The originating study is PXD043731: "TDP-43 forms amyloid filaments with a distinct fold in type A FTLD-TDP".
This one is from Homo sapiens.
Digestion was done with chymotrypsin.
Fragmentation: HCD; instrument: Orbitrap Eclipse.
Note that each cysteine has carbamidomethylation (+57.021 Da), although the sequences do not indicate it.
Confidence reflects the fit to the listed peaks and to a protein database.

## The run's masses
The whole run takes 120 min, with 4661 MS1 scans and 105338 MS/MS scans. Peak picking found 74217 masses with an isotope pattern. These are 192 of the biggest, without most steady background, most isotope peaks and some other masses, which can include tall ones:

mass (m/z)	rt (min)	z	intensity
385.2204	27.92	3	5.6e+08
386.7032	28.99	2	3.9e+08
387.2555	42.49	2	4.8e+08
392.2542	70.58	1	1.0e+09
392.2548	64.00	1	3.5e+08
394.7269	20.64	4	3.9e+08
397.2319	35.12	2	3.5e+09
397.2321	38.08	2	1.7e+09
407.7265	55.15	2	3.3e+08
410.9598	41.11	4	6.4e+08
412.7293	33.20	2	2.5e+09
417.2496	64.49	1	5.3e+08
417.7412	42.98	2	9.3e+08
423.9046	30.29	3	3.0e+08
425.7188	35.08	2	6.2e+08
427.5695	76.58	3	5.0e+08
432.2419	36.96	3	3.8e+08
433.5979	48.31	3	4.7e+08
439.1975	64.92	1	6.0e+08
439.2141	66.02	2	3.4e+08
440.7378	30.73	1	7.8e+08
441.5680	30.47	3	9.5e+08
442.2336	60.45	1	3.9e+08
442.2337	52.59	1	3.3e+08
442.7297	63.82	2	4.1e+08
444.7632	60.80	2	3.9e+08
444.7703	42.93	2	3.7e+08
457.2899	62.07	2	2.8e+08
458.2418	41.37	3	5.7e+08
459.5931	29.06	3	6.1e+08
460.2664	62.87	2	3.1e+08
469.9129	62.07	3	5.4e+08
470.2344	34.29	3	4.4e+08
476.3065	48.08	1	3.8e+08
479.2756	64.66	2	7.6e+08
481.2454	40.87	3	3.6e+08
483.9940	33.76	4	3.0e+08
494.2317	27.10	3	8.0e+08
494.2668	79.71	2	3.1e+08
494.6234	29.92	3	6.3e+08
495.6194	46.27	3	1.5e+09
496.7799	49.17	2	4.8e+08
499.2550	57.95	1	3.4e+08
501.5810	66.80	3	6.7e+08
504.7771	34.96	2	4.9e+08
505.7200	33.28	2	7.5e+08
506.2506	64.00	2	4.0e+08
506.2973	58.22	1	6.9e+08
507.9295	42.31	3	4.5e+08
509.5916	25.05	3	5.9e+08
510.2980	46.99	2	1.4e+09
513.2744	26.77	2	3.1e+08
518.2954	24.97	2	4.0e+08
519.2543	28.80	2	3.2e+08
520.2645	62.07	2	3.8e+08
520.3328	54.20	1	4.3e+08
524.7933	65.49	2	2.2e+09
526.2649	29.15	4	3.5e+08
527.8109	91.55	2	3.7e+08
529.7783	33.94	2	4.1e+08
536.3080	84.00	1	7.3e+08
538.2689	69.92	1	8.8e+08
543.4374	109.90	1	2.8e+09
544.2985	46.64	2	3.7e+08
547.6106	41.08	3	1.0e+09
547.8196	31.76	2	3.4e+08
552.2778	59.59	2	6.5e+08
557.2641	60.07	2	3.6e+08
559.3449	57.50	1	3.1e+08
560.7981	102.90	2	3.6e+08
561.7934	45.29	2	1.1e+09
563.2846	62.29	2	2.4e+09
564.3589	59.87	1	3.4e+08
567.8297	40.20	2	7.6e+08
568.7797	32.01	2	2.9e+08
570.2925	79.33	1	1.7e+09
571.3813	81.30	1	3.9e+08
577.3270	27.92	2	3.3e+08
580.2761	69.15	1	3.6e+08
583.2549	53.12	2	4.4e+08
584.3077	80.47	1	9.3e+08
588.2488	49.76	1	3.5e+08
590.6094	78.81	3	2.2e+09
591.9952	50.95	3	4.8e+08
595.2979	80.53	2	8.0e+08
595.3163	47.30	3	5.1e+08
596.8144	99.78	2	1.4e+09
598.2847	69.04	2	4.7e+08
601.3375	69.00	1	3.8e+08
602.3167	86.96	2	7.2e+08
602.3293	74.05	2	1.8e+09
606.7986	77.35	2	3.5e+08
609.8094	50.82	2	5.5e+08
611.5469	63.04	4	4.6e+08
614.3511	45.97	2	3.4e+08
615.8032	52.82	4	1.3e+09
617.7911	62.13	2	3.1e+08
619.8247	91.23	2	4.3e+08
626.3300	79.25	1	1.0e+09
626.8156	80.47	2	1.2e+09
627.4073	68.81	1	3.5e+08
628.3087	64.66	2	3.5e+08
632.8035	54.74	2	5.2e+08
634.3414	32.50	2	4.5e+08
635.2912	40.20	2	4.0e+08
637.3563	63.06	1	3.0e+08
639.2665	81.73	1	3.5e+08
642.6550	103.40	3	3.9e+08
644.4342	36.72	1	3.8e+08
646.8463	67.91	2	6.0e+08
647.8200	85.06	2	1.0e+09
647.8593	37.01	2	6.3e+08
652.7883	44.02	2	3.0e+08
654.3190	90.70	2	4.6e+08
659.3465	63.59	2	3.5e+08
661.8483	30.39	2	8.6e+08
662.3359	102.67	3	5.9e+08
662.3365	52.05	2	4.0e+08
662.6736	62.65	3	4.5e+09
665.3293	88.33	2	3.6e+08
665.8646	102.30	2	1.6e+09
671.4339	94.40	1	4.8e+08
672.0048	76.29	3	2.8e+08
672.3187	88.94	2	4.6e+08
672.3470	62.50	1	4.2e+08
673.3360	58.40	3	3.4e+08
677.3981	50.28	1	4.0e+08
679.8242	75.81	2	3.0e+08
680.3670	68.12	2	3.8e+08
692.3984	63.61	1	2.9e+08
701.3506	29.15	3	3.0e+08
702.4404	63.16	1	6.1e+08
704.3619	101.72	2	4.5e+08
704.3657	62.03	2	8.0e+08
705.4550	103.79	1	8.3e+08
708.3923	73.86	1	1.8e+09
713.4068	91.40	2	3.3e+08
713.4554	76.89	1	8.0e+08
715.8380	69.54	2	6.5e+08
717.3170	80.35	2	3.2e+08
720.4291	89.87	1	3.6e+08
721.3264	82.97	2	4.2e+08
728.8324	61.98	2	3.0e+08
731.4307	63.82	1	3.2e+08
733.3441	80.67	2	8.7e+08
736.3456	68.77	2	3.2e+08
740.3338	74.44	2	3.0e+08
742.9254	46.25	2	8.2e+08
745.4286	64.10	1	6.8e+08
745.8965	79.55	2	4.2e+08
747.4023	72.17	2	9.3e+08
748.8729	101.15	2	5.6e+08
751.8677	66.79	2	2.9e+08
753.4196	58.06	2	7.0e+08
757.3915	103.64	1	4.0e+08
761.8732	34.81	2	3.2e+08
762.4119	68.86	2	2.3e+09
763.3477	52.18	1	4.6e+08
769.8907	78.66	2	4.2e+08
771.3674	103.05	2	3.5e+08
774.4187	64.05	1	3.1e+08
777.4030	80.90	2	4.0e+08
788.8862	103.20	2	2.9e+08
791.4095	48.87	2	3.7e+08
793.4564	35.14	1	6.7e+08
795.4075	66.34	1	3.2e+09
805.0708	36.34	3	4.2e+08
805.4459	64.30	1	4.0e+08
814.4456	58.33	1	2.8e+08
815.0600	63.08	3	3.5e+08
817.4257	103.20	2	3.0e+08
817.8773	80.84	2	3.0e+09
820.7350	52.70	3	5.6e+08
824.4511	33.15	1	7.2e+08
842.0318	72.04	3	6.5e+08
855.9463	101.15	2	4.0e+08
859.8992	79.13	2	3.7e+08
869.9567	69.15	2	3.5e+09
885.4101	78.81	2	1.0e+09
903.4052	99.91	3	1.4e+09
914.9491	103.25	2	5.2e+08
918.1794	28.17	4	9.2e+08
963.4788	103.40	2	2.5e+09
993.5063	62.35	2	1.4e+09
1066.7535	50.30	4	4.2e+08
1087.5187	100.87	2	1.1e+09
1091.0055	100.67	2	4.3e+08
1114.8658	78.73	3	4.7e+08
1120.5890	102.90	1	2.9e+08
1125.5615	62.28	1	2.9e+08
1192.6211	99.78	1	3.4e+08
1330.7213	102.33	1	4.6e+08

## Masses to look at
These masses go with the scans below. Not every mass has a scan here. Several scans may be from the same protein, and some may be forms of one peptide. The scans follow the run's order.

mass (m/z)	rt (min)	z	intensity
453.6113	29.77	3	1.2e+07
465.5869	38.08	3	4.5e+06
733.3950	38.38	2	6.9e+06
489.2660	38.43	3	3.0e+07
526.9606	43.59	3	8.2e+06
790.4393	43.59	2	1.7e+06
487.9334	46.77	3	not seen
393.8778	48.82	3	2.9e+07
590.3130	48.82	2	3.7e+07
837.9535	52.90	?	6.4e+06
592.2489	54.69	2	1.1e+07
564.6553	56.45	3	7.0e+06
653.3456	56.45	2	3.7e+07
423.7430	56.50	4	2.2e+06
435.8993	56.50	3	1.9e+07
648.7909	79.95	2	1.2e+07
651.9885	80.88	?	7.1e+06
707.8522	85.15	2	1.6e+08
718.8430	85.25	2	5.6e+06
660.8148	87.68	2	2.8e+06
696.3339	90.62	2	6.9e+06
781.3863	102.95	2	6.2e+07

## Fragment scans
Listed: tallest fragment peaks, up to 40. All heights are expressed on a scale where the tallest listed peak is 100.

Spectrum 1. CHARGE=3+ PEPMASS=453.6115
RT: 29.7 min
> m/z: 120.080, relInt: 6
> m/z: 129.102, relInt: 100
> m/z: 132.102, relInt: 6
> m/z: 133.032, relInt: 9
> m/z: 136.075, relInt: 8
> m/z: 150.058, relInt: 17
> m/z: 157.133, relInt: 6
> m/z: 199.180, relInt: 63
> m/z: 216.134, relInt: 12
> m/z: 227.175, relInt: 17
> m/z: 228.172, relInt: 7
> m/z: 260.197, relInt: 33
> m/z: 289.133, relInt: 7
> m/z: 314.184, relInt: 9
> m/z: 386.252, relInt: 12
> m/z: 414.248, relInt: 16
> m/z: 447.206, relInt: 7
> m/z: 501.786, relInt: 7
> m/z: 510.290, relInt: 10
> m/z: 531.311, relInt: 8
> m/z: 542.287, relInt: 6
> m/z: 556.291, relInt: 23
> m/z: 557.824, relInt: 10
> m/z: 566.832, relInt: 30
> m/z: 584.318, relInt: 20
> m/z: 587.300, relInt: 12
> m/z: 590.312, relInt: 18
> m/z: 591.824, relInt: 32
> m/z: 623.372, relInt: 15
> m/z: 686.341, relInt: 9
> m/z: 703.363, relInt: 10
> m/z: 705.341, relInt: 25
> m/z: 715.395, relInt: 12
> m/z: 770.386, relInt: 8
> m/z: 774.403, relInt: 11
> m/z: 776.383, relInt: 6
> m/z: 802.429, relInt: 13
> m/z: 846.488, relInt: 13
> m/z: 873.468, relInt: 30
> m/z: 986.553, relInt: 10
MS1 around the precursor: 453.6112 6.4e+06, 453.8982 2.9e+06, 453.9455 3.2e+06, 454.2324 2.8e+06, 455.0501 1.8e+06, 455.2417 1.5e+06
First choice: LLASKCKGAAVKL
Estimated confidence: 99%
Lower-ranked matches: none found
Assigned peaks: 199.180 (a(2)); 260.197 (y(2)); 566.832 (y(11)^2); 227.175 (b(2)); 623.372 (y(12)^2); 846.488 (y(8)); 557.824 (y(11)-H2O^2); 531.311 (y(10)^2); 447.206 (internal-ASKC); 132.102 (y(1))

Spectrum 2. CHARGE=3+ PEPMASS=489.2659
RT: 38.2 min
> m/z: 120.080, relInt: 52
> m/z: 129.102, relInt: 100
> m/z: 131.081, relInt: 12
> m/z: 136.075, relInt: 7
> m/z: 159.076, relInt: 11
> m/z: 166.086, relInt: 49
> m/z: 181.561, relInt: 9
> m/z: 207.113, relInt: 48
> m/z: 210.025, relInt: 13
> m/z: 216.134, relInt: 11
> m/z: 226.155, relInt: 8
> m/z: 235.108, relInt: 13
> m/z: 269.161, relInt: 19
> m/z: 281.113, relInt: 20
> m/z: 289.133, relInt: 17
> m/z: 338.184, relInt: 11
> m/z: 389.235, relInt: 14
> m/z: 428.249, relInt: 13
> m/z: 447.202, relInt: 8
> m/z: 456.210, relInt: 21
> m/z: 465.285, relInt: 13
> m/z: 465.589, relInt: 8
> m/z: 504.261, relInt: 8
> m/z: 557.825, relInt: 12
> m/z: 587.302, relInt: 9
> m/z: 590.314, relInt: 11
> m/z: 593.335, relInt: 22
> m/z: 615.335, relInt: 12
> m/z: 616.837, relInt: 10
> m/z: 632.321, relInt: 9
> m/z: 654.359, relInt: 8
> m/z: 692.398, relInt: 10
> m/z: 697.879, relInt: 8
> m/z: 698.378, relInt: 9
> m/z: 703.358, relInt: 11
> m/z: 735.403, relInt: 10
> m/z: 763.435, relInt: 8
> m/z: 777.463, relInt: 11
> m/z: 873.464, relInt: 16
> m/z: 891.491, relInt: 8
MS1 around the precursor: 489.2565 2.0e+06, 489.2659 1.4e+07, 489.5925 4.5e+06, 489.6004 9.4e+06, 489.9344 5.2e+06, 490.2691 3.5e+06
First choice: ASKCKGAAVKLADF
Estimated confidence: 99%
Lower-ranked matches: none found
Assigned peaks: 120.080 (immonium F); 166.086 (y(1)); 593.335 (y(5)); 281.113 (y(2)); 269.161 (b(3)-H2O); 289.133 (internal-KC); 873.464 (b(9)); 428.249 (internal-KLAD); 557.825 (b(11)^2); 131.081 (a(2)); 703.358 (b(7)); 159.076 (b(2)); 216.134 (internal-SK); 338.184 (y(6)-NH3^2); 590.314 (y(11)^2); 692.398 (y(6)); 632.321 (b(6)); 698.378 (y(13)^2 iso1); 891.491 (y(9)); 763.435 (y(7)); 465.589 (y(13)^3); 447.202 (b(4)); 697.879 (y(13)^2); 654.359 (y(12)^2); 504.261 (internal-SKCK)

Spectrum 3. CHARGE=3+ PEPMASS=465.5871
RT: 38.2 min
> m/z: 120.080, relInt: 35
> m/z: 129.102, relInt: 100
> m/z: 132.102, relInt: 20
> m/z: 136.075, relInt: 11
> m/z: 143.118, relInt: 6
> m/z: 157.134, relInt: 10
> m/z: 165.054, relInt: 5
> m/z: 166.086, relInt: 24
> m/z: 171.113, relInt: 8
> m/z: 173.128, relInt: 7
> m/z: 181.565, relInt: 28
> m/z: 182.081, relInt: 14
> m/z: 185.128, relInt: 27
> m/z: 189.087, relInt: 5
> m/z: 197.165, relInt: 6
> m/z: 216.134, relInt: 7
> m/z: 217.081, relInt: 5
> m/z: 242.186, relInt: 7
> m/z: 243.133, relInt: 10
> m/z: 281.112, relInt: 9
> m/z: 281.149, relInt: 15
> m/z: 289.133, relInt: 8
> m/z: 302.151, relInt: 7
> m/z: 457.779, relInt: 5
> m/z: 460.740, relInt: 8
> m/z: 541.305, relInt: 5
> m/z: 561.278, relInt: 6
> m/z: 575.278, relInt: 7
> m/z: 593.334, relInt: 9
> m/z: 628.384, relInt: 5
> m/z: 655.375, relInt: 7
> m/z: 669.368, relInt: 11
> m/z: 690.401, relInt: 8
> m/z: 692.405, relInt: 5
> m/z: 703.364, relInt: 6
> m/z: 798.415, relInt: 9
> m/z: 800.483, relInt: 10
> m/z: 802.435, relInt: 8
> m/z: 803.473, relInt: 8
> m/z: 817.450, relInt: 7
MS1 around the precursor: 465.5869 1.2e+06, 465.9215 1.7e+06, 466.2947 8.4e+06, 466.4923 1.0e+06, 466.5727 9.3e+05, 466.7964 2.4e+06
Against scan 2, this peptide measures about 71.04 Da lighter. The peaks in common include that scan's y(1), y(2), y(5) and y(6). Shifted by that mass: that scan's b(6) to 561.278 (b(5) here), b(9) to 802.435 (b(8) here).
First choice: SKCKGAAVKLADF
Estimated confidence: 99%
Lower-ranked matches: none found
Assigned peaks: 120.080 (immonium F); 166.086 (y(1)); 281.149 (b(5)^2); 281.112 (y(2)); 593.334 (y(5)); 802.435 (b(8)); 216.134 (b(2)); 817.450 (y(8)-NH3); 561.278 (b(5)); 703.364 (b(7)); 692.405 (y(6))

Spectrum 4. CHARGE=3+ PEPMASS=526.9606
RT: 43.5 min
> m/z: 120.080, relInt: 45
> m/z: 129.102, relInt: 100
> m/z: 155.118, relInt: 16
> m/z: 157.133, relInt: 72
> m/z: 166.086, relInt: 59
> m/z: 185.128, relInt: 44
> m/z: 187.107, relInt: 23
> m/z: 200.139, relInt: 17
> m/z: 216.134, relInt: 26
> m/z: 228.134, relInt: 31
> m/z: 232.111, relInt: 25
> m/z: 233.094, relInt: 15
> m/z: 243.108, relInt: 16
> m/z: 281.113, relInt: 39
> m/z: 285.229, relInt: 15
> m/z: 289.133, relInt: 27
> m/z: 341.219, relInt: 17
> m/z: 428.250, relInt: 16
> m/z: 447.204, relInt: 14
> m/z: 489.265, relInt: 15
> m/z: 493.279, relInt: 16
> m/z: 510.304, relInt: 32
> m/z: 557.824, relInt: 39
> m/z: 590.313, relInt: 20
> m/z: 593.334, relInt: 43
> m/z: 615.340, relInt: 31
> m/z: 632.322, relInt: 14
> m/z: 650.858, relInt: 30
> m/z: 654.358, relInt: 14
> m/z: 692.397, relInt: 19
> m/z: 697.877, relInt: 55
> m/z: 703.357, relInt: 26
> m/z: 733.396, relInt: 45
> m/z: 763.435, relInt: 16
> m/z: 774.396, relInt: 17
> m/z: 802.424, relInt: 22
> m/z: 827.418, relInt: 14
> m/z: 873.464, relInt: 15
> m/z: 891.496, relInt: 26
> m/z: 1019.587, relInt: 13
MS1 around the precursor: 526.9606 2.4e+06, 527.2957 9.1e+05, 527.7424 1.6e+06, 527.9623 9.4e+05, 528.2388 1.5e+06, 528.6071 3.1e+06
Against scan 2, this peptide measures about 113.08 Da heavier. Recurring here: that scan's y(2), y(5), y(6), y(7), y(9), y(11)^2, y(12)^2 and y(13)^2.
First choice: LASKCKGAAVKLADF
Estimated confidence: 99%
Lower-ranked matches: none found
Assigned peaks: 157.133 (a(2)); 166.086 (y(1)); 697.877 (y(13)^2); 733.396 (y(14)^2); 120.080 (immonium F); 185.128 (b(2)); 593.334 (y(5)); 281.113 (y(2)); 557.824 (b(11)^2); 289.133 (internal-KC); 216.134 (internal-SK); 891.496 (y(9)); 590.313 (y(11)^2); 692.397 (y(6)); 428.250 (internal-KLAD); 763.435 (y(7)); 489.265 (y(14)^3); 447.204 (internal-ASKC); 654.358 (y(12)^2); 1019.587 (y(10))

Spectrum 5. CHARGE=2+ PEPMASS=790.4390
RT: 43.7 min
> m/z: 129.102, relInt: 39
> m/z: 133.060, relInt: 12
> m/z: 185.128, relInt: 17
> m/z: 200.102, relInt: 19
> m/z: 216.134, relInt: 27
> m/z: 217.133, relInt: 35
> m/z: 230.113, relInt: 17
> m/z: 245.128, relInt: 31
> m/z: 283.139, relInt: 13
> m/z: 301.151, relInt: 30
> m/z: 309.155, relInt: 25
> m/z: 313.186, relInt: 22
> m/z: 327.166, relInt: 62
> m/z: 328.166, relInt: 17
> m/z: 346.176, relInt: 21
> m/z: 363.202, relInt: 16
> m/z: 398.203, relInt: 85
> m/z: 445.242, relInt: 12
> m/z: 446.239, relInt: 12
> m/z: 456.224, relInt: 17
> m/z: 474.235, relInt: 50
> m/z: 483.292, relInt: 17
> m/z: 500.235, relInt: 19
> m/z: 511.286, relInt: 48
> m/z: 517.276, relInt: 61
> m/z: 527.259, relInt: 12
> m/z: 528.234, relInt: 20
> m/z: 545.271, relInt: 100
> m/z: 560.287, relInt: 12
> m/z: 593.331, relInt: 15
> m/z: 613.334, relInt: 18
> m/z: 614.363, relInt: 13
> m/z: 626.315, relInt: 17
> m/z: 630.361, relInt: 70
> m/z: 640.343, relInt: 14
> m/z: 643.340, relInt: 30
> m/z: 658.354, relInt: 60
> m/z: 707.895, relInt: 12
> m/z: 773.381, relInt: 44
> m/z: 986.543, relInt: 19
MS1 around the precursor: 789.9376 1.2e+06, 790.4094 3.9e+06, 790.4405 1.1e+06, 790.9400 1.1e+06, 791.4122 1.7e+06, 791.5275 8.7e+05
First choice: LASKCKGAAVKLADF with an M+1 precursor
Estimated confidence: 55%
Lower-ranked matches: anything else 45%
Assigned peaks: 986.543 (b(10)); 185.128 (b(2)); 593.331 (y(5)); 614.363 (b(12)^2); 560.287 (b(5))

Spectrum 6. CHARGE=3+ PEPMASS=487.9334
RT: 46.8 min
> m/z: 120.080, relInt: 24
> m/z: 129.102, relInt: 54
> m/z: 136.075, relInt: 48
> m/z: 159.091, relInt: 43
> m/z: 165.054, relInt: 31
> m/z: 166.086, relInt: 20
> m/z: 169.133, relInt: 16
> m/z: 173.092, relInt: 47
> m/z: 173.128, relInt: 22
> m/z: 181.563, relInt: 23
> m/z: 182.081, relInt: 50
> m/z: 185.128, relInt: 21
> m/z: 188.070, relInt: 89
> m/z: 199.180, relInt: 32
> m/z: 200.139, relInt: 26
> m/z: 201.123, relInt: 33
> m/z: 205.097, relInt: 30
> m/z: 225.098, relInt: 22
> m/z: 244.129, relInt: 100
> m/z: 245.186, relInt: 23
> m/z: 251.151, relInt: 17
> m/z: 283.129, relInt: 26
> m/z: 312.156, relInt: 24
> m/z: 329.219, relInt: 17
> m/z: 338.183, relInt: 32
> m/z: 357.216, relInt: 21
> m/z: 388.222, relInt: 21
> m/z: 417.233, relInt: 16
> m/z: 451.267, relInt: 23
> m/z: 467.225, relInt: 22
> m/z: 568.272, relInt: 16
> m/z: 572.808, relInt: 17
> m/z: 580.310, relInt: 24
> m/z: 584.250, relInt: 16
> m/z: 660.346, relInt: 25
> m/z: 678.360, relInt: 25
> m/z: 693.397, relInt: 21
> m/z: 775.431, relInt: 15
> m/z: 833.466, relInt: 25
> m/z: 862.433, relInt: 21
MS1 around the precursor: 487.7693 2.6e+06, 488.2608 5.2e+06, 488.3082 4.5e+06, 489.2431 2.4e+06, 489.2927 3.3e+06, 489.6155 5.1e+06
First choice: RKEAYGKPVDIW
Estimated confidence: 90%
Lower-ranked matches: none found
Assigned peaks: 136.075 (immonium Y); 159.091 (immonium W); 205.097 (y(1)); 833.466 (b(7)); 572.808 (b(10)^2); 417.233 (b(7)^2)

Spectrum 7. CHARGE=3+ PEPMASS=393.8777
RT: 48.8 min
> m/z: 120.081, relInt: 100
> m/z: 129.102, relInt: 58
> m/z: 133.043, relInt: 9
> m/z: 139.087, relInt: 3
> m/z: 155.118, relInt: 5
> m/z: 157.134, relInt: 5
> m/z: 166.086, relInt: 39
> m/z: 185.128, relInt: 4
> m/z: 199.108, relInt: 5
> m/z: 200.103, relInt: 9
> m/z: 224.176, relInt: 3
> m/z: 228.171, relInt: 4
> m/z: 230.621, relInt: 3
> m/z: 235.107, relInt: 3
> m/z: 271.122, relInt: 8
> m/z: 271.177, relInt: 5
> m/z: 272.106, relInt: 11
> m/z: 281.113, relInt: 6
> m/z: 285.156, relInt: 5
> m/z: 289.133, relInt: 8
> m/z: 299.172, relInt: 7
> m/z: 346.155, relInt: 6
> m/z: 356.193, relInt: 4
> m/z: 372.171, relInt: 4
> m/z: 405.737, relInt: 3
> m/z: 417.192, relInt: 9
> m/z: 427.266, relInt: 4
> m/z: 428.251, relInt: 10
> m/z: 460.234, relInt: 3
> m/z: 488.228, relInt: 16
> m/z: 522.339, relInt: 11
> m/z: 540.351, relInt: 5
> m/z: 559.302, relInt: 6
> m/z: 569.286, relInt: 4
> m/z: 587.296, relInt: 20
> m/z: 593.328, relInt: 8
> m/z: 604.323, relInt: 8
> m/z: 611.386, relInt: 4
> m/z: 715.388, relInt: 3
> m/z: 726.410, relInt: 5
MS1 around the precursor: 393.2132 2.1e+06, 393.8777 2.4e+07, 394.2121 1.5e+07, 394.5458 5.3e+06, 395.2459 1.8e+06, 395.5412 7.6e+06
Compared with scan 3, the neutral mass is about 215.13 Da lighter. Shared peaks include scan 3's y(1), y(2) and y(5). Shifted by that mass: that scan's b(5) to 346.155 (b(3) here), b(7) to 488.228 (b(5) here), b(8) to 587.296 (b(6) here).
First choice: CKGAAVKLADF
Estimated confidence: 98%
Lower-ranked matches: none found
Assigned peaks: 120.081 (immonium F); 166.086 (y(1)); 587.296 (b(6)); 488.228 (b(5)); 272.106 (b(2)-NH3); 428.251 (internal-KLAD); 200.103 (internal-GAA); 417.192 (b(4)); 133.043 (a(1)); 271.122 (b(2)-H2O); 289.133 (b(2)); 593.328 (y(5)); 299.172 (internal-GAAV); 281.113 (y(2)); 346.155 (b(3)); 559.302 (a(6)); 157.134 (internal-LA-CO); 228.171 (internal-VK); 185.128 (internal-LA); 569.286 (b(6)-H2O); 405.737 (b(8)-H2O^2); 715.388 (b(7)); 460.234 (a(5))

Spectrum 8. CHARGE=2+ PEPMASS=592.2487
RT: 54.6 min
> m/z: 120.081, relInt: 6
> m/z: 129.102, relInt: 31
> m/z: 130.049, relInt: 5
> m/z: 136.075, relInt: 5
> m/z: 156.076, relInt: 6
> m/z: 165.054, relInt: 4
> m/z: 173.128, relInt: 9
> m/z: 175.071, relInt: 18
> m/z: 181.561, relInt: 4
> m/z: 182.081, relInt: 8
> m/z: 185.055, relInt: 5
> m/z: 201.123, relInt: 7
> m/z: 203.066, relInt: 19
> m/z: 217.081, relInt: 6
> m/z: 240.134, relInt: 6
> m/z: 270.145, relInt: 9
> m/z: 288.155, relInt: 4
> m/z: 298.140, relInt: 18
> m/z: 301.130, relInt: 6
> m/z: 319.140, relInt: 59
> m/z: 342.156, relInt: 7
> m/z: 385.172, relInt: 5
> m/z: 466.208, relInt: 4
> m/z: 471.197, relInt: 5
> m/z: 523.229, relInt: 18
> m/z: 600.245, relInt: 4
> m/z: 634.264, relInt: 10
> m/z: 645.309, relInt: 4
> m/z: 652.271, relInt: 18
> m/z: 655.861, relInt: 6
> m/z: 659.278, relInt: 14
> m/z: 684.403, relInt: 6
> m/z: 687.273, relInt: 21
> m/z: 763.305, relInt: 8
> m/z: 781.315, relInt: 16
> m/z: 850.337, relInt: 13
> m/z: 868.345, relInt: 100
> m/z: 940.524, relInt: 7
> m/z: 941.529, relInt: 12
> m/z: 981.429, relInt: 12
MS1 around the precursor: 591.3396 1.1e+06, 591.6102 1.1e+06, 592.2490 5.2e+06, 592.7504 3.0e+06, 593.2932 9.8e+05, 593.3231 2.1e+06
First choice: DSISEEGFHY
Estimated confidence: 99%
Lower-ranked matches: none found
Assigned peaks: 868.345 (y(7)); 319.140 (y(2)); 203.066 (b(2)); 523.229 (y(4)); 298.140 (b(3)-H2O); 652.271 (y(5)); 175.071 (a(2)); 781.315 (y(6)); 850.337 (y(7)-H2O); 981.429 (y(8)); 634.264 (y(5)-H2O); 173.128 (internal-SI-CO); 763.305 (y(6)-H2O); 182.081 (y(1)); 201.123 (internal-SI); 342.156 (internal-GFH); 120.081 (immonium F); 301.130 (y(2)-H2O); 217.081 (internal-SE); 136.075 (immonium Y); 185.055 (b(2)-H2O); 385.172 (b(4)-H2O); 471.197 (internal-EGFH); 466.208 (y(3)); 288.155 (a(3))

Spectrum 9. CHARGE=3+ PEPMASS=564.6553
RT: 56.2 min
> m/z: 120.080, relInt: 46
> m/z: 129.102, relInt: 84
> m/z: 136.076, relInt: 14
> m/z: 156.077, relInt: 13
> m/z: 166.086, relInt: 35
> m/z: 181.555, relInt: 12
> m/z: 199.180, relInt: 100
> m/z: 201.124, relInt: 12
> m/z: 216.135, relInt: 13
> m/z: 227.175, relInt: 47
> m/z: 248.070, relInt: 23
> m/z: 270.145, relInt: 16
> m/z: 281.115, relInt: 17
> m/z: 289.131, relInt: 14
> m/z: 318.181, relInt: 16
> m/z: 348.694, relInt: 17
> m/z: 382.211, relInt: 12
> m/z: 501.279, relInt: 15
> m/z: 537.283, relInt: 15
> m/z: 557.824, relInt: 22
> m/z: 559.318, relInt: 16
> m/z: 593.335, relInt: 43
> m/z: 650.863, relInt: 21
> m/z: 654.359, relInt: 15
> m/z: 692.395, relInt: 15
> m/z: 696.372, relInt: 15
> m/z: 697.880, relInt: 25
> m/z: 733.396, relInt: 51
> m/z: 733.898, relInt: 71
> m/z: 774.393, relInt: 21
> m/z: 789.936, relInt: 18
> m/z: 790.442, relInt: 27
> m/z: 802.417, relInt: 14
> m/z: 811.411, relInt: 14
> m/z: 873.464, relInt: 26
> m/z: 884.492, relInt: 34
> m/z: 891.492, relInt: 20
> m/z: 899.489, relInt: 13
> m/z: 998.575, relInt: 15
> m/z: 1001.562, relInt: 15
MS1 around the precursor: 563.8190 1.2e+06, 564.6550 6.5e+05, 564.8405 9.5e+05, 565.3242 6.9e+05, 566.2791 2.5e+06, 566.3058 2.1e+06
Relative to scan 4, this peptide measures about 113.08 Da heavier. The peaks in common include that scan's y(1), y(2), y(5), y(6), y(9), y(12)^2, y(13)^2 and y(14)^2.
First choice: LLASKCKGAAVKLADF
Estimated confidence: 99%
Lower-ranked matches: none found
Assigned peaks: 199.180 (a(2)); 733.898 (y(14)^2 iso1); 733.396 (y(14)^2); 227.175 (b(2)); 120.080 (immonium F); 593.335 (y(5)); 166.086 (y(1)); 790.442 (y(15)^2 iso1); 697.880 (y(13)^2); 891.492 (y(9)); 789.936 (y(15)^2); 281.115 (y(2)); 692.395 (y(6)); 654.359 (y(12)^2); 289.131 (internal-KC); 216.135 (internal-SK)

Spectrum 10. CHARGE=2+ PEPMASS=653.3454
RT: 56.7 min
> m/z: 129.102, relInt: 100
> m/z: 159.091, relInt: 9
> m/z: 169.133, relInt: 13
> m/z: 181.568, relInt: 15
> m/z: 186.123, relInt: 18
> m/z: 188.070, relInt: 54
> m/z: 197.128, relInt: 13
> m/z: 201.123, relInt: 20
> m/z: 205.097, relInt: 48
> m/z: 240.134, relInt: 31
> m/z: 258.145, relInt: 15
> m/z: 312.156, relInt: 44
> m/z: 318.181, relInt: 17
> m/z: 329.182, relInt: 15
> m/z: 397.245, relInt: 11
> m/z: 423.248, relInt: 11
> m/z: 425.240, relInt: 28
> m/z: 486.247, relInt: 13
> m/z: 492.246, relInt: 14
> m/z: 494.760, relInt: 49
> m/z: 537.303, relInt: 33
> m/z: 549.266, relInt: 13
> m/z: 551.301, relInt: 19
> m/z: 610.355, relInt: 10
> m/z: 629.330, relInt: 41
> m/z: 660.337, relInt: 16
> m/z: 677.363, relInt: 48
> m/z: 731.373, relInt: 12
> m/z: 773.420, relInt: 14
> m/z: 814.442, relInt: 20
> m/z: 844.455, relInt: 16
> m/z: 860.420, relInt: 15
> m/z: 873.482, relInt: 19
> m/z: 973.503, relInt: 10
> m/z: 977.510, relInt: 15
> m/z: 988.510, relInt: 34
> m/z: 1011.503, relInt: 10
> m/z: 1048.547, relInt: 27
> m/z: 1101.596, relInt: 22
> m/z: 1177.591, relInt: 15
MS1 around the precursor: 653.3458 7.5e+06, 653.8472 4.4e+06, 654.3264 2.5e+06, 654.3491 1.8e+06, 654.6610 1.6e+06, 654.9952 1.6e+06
Compared with scan 6, this peptide measures about 156.10 Da lighter. The peaks in common include scan 6's y(1). Shifted by that mass, divided by the ion's charge: that scan's b(7) to 677.363 (b(6) here), b(10)^2 to 494.760 (b(9)^2 here).
First choice: KEAYGKPVDIW
Estimated confidence: 99%
Lower-ranked matches: none found
Assigned peaks: 494.760 (b(9)^2); 205.097 (y(1)); 677.363 (b(6)); 312.156 (b(3)-NH3); 629.330 (y(5)); 988.510 (b(9)); 240.134 (b(2)-H2O); 425.240 (internal-PVDI); 1048.547 (y(9)); 1101.596 (b(10)); 814.442 (y(7)); 551.301 (b(10)^2); 873.482 (b(8)); 186.123 (internal-GK); 318.181 (y(2)); 660.337 (b(6)-NH3); 1177.591 (y(10)); 329.182 (b(3)); 258.145 (b(2)); 977.510 (y(8)); 492.246 (b(4)); 486.247 (b(9)-NH3^2); 169.133 (internal-PV-CO); 197.128 (internal-PV); 549.266 (b(5)); 159.091 (immonium W)

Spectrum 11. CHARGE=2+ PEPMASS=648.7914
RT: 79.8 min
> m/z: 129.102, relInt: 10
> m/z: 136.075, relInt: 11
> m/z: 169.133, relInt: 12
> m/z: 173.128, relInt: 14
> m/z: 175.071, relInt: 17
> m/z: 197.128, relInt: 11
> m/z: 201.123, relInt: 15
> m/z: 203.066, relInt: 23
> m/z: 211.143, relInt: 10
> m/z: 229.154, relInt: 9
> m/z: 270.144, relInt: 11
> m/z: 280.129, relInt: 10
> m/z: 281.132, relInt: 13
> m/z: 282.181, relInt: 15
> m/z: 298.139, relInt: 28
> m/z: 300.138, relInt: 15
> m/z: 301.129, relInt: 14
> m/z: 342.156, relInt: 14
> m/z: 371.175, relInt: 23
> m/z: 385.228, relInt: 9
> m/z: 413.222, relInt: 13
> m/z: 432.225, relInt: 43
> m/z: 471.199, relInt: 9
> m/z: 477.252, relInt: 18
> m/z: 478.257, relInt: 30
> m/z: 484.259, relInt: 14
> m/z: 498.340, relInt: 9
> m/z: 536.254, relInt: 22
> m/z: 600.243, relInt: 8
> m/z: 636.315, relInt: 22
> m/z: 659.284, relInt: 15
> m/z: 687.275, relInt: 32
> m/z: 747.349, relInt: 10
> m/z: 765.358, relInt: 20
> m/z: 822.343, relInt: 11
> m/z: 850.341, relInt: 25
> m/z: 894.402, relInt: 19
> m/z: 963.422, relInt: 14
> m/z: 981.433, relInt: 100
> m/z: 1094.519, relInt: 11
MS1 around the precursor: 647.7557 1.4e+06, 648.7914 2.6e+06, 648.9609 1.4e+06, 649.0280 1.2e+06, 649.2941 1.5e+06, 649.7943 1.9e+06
Relative to scan 8, the neutral mass is about 113.09 Da heavier. Recurring here: that scan's b(2). Moved by the same mass: scan 8's y(2) to 432.225 (y(3) here), y(4) to 636.315 (y(5) here), y(5) to 765.358 (y(6) here), y(6) to 894.402 (y(7) here), y(7) to 981.433 (y(8) here).
First choice: DSISEEGFHYL
Estimated confidence: 99%
Lower-ranked matches: none found
Assigned peaks: 981.433 (y(8)); 432.225 (y(3)); 298.139 (b(3)-H2O); 203.066 (b(2)); 636.315 (y(5)); 765.358 (y(6)); 894.402 (y(7)); 175.071 (a(2)); 201.123 (internal-SI); 963.422 (y(8)-H2O); 301.129 (internal-HY); 173.128 (internal-SI-CO); 342.156 (internal-GFH); 136.075 (immonium Y); 1094.519 (y(9)); 747.349 (y(6)-H2O); 471.199 (internal-EGFH)

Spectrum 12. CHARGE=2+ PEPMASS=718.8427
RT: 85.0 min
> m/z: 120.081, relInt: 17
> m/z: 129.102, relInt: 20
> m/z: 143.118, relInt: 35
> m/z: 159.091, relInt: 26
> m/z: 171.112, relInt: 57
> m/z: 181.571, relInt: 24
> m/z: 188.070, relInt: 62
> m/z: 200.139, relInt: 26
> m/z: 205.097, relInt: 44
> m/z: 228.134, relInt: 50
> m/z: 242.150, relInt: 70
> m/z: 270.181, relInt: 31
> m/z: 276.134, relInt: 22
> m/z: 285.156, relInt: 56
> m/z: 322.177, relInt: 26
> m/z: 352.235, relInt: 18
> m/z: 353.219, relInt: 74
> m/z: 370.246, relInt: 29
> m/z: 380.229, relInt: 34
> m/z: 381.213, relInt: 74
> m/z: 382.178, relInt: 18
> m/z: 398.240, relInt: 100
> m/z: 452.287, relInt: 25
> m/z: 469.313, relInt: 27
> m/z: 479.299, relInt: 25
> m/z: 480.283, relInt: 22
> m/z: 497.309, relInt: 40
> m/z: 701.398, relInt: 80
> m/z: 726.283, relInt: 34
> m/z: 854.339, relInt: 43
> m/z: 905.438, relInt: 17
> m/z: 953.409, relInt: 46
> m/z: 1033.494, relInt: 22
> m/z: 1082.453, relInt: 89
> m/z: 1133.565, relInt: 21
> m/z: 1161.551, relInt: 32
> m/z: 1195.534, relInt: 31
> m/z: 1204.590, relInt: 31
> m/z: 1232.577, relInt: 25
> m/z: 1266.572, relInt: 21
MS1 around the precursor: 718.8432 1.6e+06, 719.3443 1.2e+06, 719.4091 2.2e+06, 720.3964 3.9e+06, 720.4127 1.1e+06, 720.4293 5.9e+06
First choice: GLAIEVQGDQQAW and a sodium ion in place of a proton (+21.982 Da), position not fixed by the fragments
Estimated confidence: 90%
Lower-ranked matches: none found
Assigned peaks: 1082.453 (y(9)); 242.150 (b(3)); 171.112 (b(2)); 285.156 (internal-VQG); 953.409 (y(8)); 205.097 (y(1)); 854.339 (y(7)); 143.118 (a(2)); 726.283 (y(6)); 1161.551 (b(11)); 1204.590 (a(12)); 1195.534 (y(10)); 159.091 (immonium W); 1232.577 (b(12)); 1033.494 (b(10)); 276.134 (y(2)); 1266.572 (y(11)); 905.438 (b(9))

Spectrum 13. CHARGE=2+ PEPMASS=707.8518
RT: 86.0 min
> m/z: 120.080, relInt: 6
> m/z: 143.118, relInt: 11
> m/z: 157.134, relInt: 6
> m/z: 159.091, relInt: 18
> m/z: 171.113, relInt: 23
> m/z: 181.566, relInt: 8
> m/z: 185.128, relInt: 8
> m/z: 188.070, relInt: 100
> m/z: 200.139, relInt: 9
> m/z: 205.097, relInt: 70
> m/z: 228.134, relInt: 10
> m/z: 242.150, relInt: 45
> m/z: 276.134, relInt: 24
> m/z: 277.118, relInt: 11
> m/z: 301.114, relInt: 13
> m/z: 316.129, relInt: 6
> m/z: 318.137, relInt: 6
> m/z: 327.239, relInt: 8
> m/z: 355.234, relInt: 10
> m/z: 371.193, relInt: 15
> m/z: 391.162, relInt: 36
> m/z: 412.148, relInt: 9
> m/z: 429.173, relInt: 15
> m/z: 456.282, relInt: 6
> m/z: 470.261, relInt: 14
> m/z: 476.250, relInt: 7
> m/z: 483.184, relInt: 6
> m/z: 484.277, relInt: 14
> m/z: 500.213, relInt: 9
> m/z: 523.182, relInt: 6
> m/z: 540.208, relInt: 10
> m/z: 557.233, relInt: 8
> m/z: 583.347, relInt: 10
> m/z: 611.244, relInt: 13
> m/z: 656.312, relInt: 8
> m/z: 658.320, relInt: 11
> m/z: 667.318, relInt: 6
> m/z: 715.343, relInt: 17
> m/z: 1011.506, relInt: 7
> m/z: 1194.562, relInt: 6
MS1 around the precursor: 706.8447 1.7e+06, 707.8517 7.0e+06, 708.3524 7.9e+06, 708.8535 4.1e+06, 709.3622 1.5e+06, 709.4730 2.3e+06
Compared with scan 12, the neutral mass is about 21.98 Da lighter. The peaks in common include scan 12's b(2), b(3), y(1) and y(2). Shifted by that mass: scan 12's b(10) to 1011.506.
First choice: GLAIEVQGDQQAW
Estimated confidence: 99%
Lower-ranked matches: none found
Assigned peaks: 205.097 (y(1)); 242.150 (b(3)); 276.134 (y(2)); 171.113 (b(2)); 159.091 (immonium W); 429.173 (internal-QGDQ); 470.261 (internal-IEVQ); 484.277 (b(5)); 301.114 (internal-QGD); 143.118 (a(2)); 583.347 (b(6)); 355.234 (b(4)); 327.239 (a(4)); 1011.506 (b(10)); 456.282 (a(5))

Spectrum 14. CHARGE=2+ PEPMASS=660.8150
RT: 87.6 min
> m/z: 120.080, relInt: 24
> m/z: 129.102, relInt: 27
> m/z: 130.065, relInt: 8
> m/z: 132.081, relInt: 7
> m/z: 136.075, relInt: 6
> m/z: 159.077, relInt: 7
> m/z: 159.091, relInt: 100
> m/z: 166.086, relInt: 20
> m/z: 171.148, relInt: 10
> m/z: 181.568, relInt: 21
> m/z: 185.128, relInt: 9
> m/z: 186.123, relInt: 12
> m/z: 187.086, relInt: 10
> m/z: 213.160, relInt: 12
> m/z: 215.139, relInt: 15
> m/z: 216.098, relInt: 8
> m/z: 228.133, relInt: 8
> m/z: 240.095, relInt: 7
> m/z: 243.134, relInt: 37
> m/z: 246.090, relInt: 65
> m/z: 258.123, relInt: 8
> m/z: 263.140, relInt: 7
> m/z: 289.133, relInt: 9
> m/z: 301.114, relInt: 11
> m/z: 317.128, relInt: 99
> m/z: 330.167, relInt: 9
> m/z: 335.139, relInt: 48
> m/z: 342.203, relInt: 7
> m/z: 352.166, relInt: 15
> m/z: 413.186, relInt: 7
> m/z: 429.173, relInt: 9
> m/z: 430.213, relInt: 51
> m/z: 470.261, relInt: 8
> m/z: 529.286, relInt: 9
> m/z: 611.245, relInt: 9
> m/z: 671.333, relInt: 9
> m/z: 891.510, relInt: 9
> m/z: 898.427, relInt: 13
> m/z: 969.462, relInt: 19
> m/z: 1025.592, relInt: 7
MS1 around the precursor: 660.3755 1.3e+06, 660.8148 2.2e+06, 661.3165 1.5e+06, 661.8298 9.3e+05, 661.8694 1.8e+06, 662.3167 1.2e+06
First choice: IEVQGDQQAWF
Estimated confidence: 99%
Lower-ranked matches: none found
Assigned peaks: 159.091 (immonium W); 243.134 (b(2)); 120.080 (immonium F); 166.086 (y(1)); 969.462 (b(9)); 352.166 (y(2)); 215.139 (a(2)); 898.427 (b(8)); 301.114 (internal-QGD); 429.173 (internal-QGDQ); 470.261 (b(4)); 342.203 (b(3))

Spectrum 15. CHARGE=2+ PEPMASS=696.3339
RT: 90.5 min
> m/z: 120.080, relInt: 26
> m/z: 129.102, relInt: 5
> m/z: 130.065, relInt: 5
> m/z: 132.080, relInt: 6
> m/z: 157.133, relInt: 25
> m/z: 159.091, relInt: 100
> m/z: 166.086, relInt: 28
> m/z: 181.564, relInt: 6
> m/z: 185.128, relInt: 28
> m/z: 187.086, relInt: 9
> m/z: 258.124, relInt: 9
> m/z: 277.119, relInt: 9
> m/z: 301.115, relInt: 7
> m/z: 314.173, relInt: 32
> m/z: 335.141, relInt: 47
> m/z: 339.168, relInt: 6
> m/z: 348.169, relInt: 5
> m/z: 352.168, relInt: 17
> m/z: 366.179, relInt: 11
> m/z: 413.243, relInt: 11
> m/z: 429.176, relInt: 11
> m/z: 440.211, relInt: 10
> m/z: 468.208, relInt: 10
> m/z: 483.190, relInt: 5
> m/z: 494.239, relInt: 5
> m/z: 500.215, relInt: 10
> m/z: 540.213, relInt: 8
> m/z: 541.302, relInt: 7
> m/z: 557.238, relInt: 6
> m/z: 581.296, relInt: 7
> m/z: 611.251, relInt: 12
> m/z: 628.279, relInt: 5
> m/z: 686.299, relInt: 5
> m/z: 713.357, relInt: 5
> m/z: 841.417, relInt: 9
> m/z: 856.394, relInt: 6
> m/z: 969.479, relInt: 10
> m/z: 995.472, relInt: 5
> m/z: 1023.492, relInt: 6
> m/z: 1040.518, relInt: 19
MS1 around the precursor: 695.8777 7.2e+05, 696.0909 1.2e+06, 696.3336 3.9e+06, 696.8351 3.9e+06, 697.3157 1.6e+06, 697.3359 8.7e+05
Compared with scan 14, this peptide measures about 71.04 Da heavier. Shared peaks include that scan's y(1) and y(2). Shifted by that mass: that scan's b(2) to 314.173 (b(3) here), b(3) to 413.243 (b(4) here), b(4) to 541.302 (b(5) here), b(8) to 969.479 (b(9) here), b(9) to 1040.518 (b(10) here).
First choice: AIEVQGDQQAWF
Estimated confidence: 99%
Lower-ranked matches: none found
Assigned peaks: 159.091 (immonium W); 314.173 (b(3)); 185.128 (b(2)); 166.086 (y(1)); 120.080 (immonium F); 157.133 (a(2)); 1040.518 (b(10)); 352.168 (y(2)); 429.176 (internal-QGDQ); 413.243 (b(4)); 969.479 (b(9)); 258.124 (internal-AW); 841.417 (b(8)); 541.302 (b(5)); 581.296 (b(6)-NH3); 301.115 (internal-QGD); 1023.492 (b(10)-NH3); 713.357 (b(7))

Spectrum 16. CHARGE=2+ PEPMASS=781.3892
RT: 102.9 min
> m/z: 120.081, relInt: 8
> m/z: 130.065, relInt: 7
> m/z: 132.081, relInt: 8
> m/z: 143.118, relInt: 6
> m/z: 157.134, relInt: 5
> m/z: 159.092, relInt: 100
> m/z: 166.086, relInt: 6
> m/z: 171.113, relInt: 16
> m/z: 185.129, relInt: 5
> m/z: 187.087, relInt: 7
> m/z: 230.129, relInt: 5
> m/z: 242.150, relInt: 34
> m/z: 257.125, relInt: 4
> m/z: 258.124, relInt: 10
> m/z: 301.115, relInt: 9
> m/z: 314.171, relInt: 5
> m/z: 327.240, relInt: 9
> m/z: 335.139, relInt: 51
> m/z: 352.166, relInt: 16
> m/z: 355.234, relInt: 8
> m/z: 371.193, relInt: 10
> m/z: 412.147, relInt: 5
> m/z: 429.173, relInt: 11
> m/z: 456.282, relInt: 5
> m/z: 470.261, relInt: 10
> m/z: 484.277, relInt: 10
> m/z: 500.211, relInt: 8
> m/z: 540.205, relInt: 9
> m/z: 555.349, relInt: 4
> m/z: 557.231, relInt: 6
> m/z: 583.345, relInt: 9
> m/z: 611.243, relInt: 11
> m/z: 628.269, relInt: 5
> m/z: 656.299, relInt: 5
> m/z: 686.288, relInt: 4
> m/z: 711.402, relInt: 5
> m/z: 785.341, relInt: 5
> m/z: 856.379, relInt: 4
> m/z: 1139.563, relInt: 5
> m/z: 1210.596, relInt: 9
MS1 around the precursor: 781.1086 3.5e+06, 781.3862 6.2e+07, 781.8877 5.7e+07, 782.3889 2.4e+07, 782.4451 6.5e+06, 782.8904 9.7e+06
Against scan 13, the neutral mass is about 147.07 Da heavier. The peaks in common include scan 13's b(2), b(3), b(4), b(5) and b(6). Moved by the same mass: scan 13's y(1) to 352.166 (y(2) here).
First choice: GLAIEVQGDQQAWF
Estimated confidence: 99%
Lower-ranked matches: none found
Assigned peaks: 159.092 (immonium W); 242.150 (b(3)); 171.113 (b(2)); 352.166 (y(2)); 429.173 (internal-QGDQ); 470.261 (internal-IEVQ); 258.124 (internal-AW); 484.277 (b(5)); 583.345 (b(6)); 301.115 (internal-QGD); 327.240 (a(4)); 1210.596 (b(12)); 355.234 (b(4)); 120.081 (immonium F); 143.118 (a(2)); 166.086 (y(1)); 230.129 (internal-AW-CO); 456.282 (a(5)); 157.134 (internal-LA-CO); 711.402 (b(7)); 1139.563 (b(11)); 314.171 (internal-AIE); 185.129 (internal-LA); 555.349 (a(6)); 257.125 (internal-QQ)

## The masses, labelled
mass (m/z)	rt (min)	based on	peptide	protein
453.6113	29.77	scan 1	LLASKCKGAAVKL	CAMK2B (or a close relative)
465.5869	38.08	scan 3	SKCKGAAVKLADF	CAMK2B (or a close relative)
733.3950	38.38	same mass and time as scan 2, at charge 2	ASKCKGAAVKLADF	CAMK2B (or a close relative)
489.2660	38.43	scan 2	ASKCKGAAVKLADF	CAMK2B (or a close relative)
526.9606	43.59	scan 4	LASKCKGAAVKLADF	CAMK2B (or a close relative)
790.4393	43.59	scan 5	LASKCKGAAVKLADF with an M+1 precursor (uncertain)	CAMK2B (or a close relative), if the peptide is right
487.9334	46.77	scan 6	RKEAYGKPVDIW	CAMK2B
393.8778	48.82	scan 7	CKGAAVKLADF	CAMK2B (or a close relative)
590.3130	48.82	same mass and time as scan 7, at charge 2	CKGAAVKLADF	CAMK2B (or a close relative)
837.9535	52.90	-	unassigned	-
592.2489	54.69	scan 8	DSISEEGFHY	CAMK2B (or a close relative)
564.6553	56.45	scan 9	LLASKCKGAAVKLADF	CAMK2B (or a close relative)
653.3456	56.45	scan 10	KEAYGKPVDIW	CAMK2B
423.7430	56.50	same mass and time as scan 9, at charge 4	LLASKCKGAAVKLADF	CAMK2B (or a close relative)
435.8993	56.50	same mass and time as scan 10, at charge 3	KEAYGKPVDIW	CAMK2B
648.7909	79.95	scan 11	DSISEEGFHYL	CAMK2B (or a close relative)
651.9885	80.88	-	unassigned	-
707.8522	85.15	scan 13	GLAIEVQGDQQAW	CAMK2B (or a close relative)
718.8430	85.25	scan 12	GLAIEVQGDQQAW with a sodium ion in place of a proton (+21.982 Da) (unlocalised)	CAMK2B (or a close relative)
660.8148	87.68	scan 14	IEVQGDQQAWF	CAMK2B (or a close relative)
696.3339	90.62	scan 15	AIEVQGDQQAWF	CAMK2B (or a close relative)
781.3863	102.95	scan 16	GLAIEVQGDQQAWF	CAMK2B (or a close relative)

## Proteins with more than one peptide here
- Scans 1, 2, 3, 4, 6, 7, 8, 9, 10, 11, 12, 13, 14, 15 and 16: 14 peptides of Calcium/calmodulin-dependent protein kinase type II subunit beta (CAMK2B, Q13554). These scans cover residues 78-88, 143-172 and 187-198 of its 666 residues. 12 of the peptides could also come from a close relative. Scan 5 may belong here too.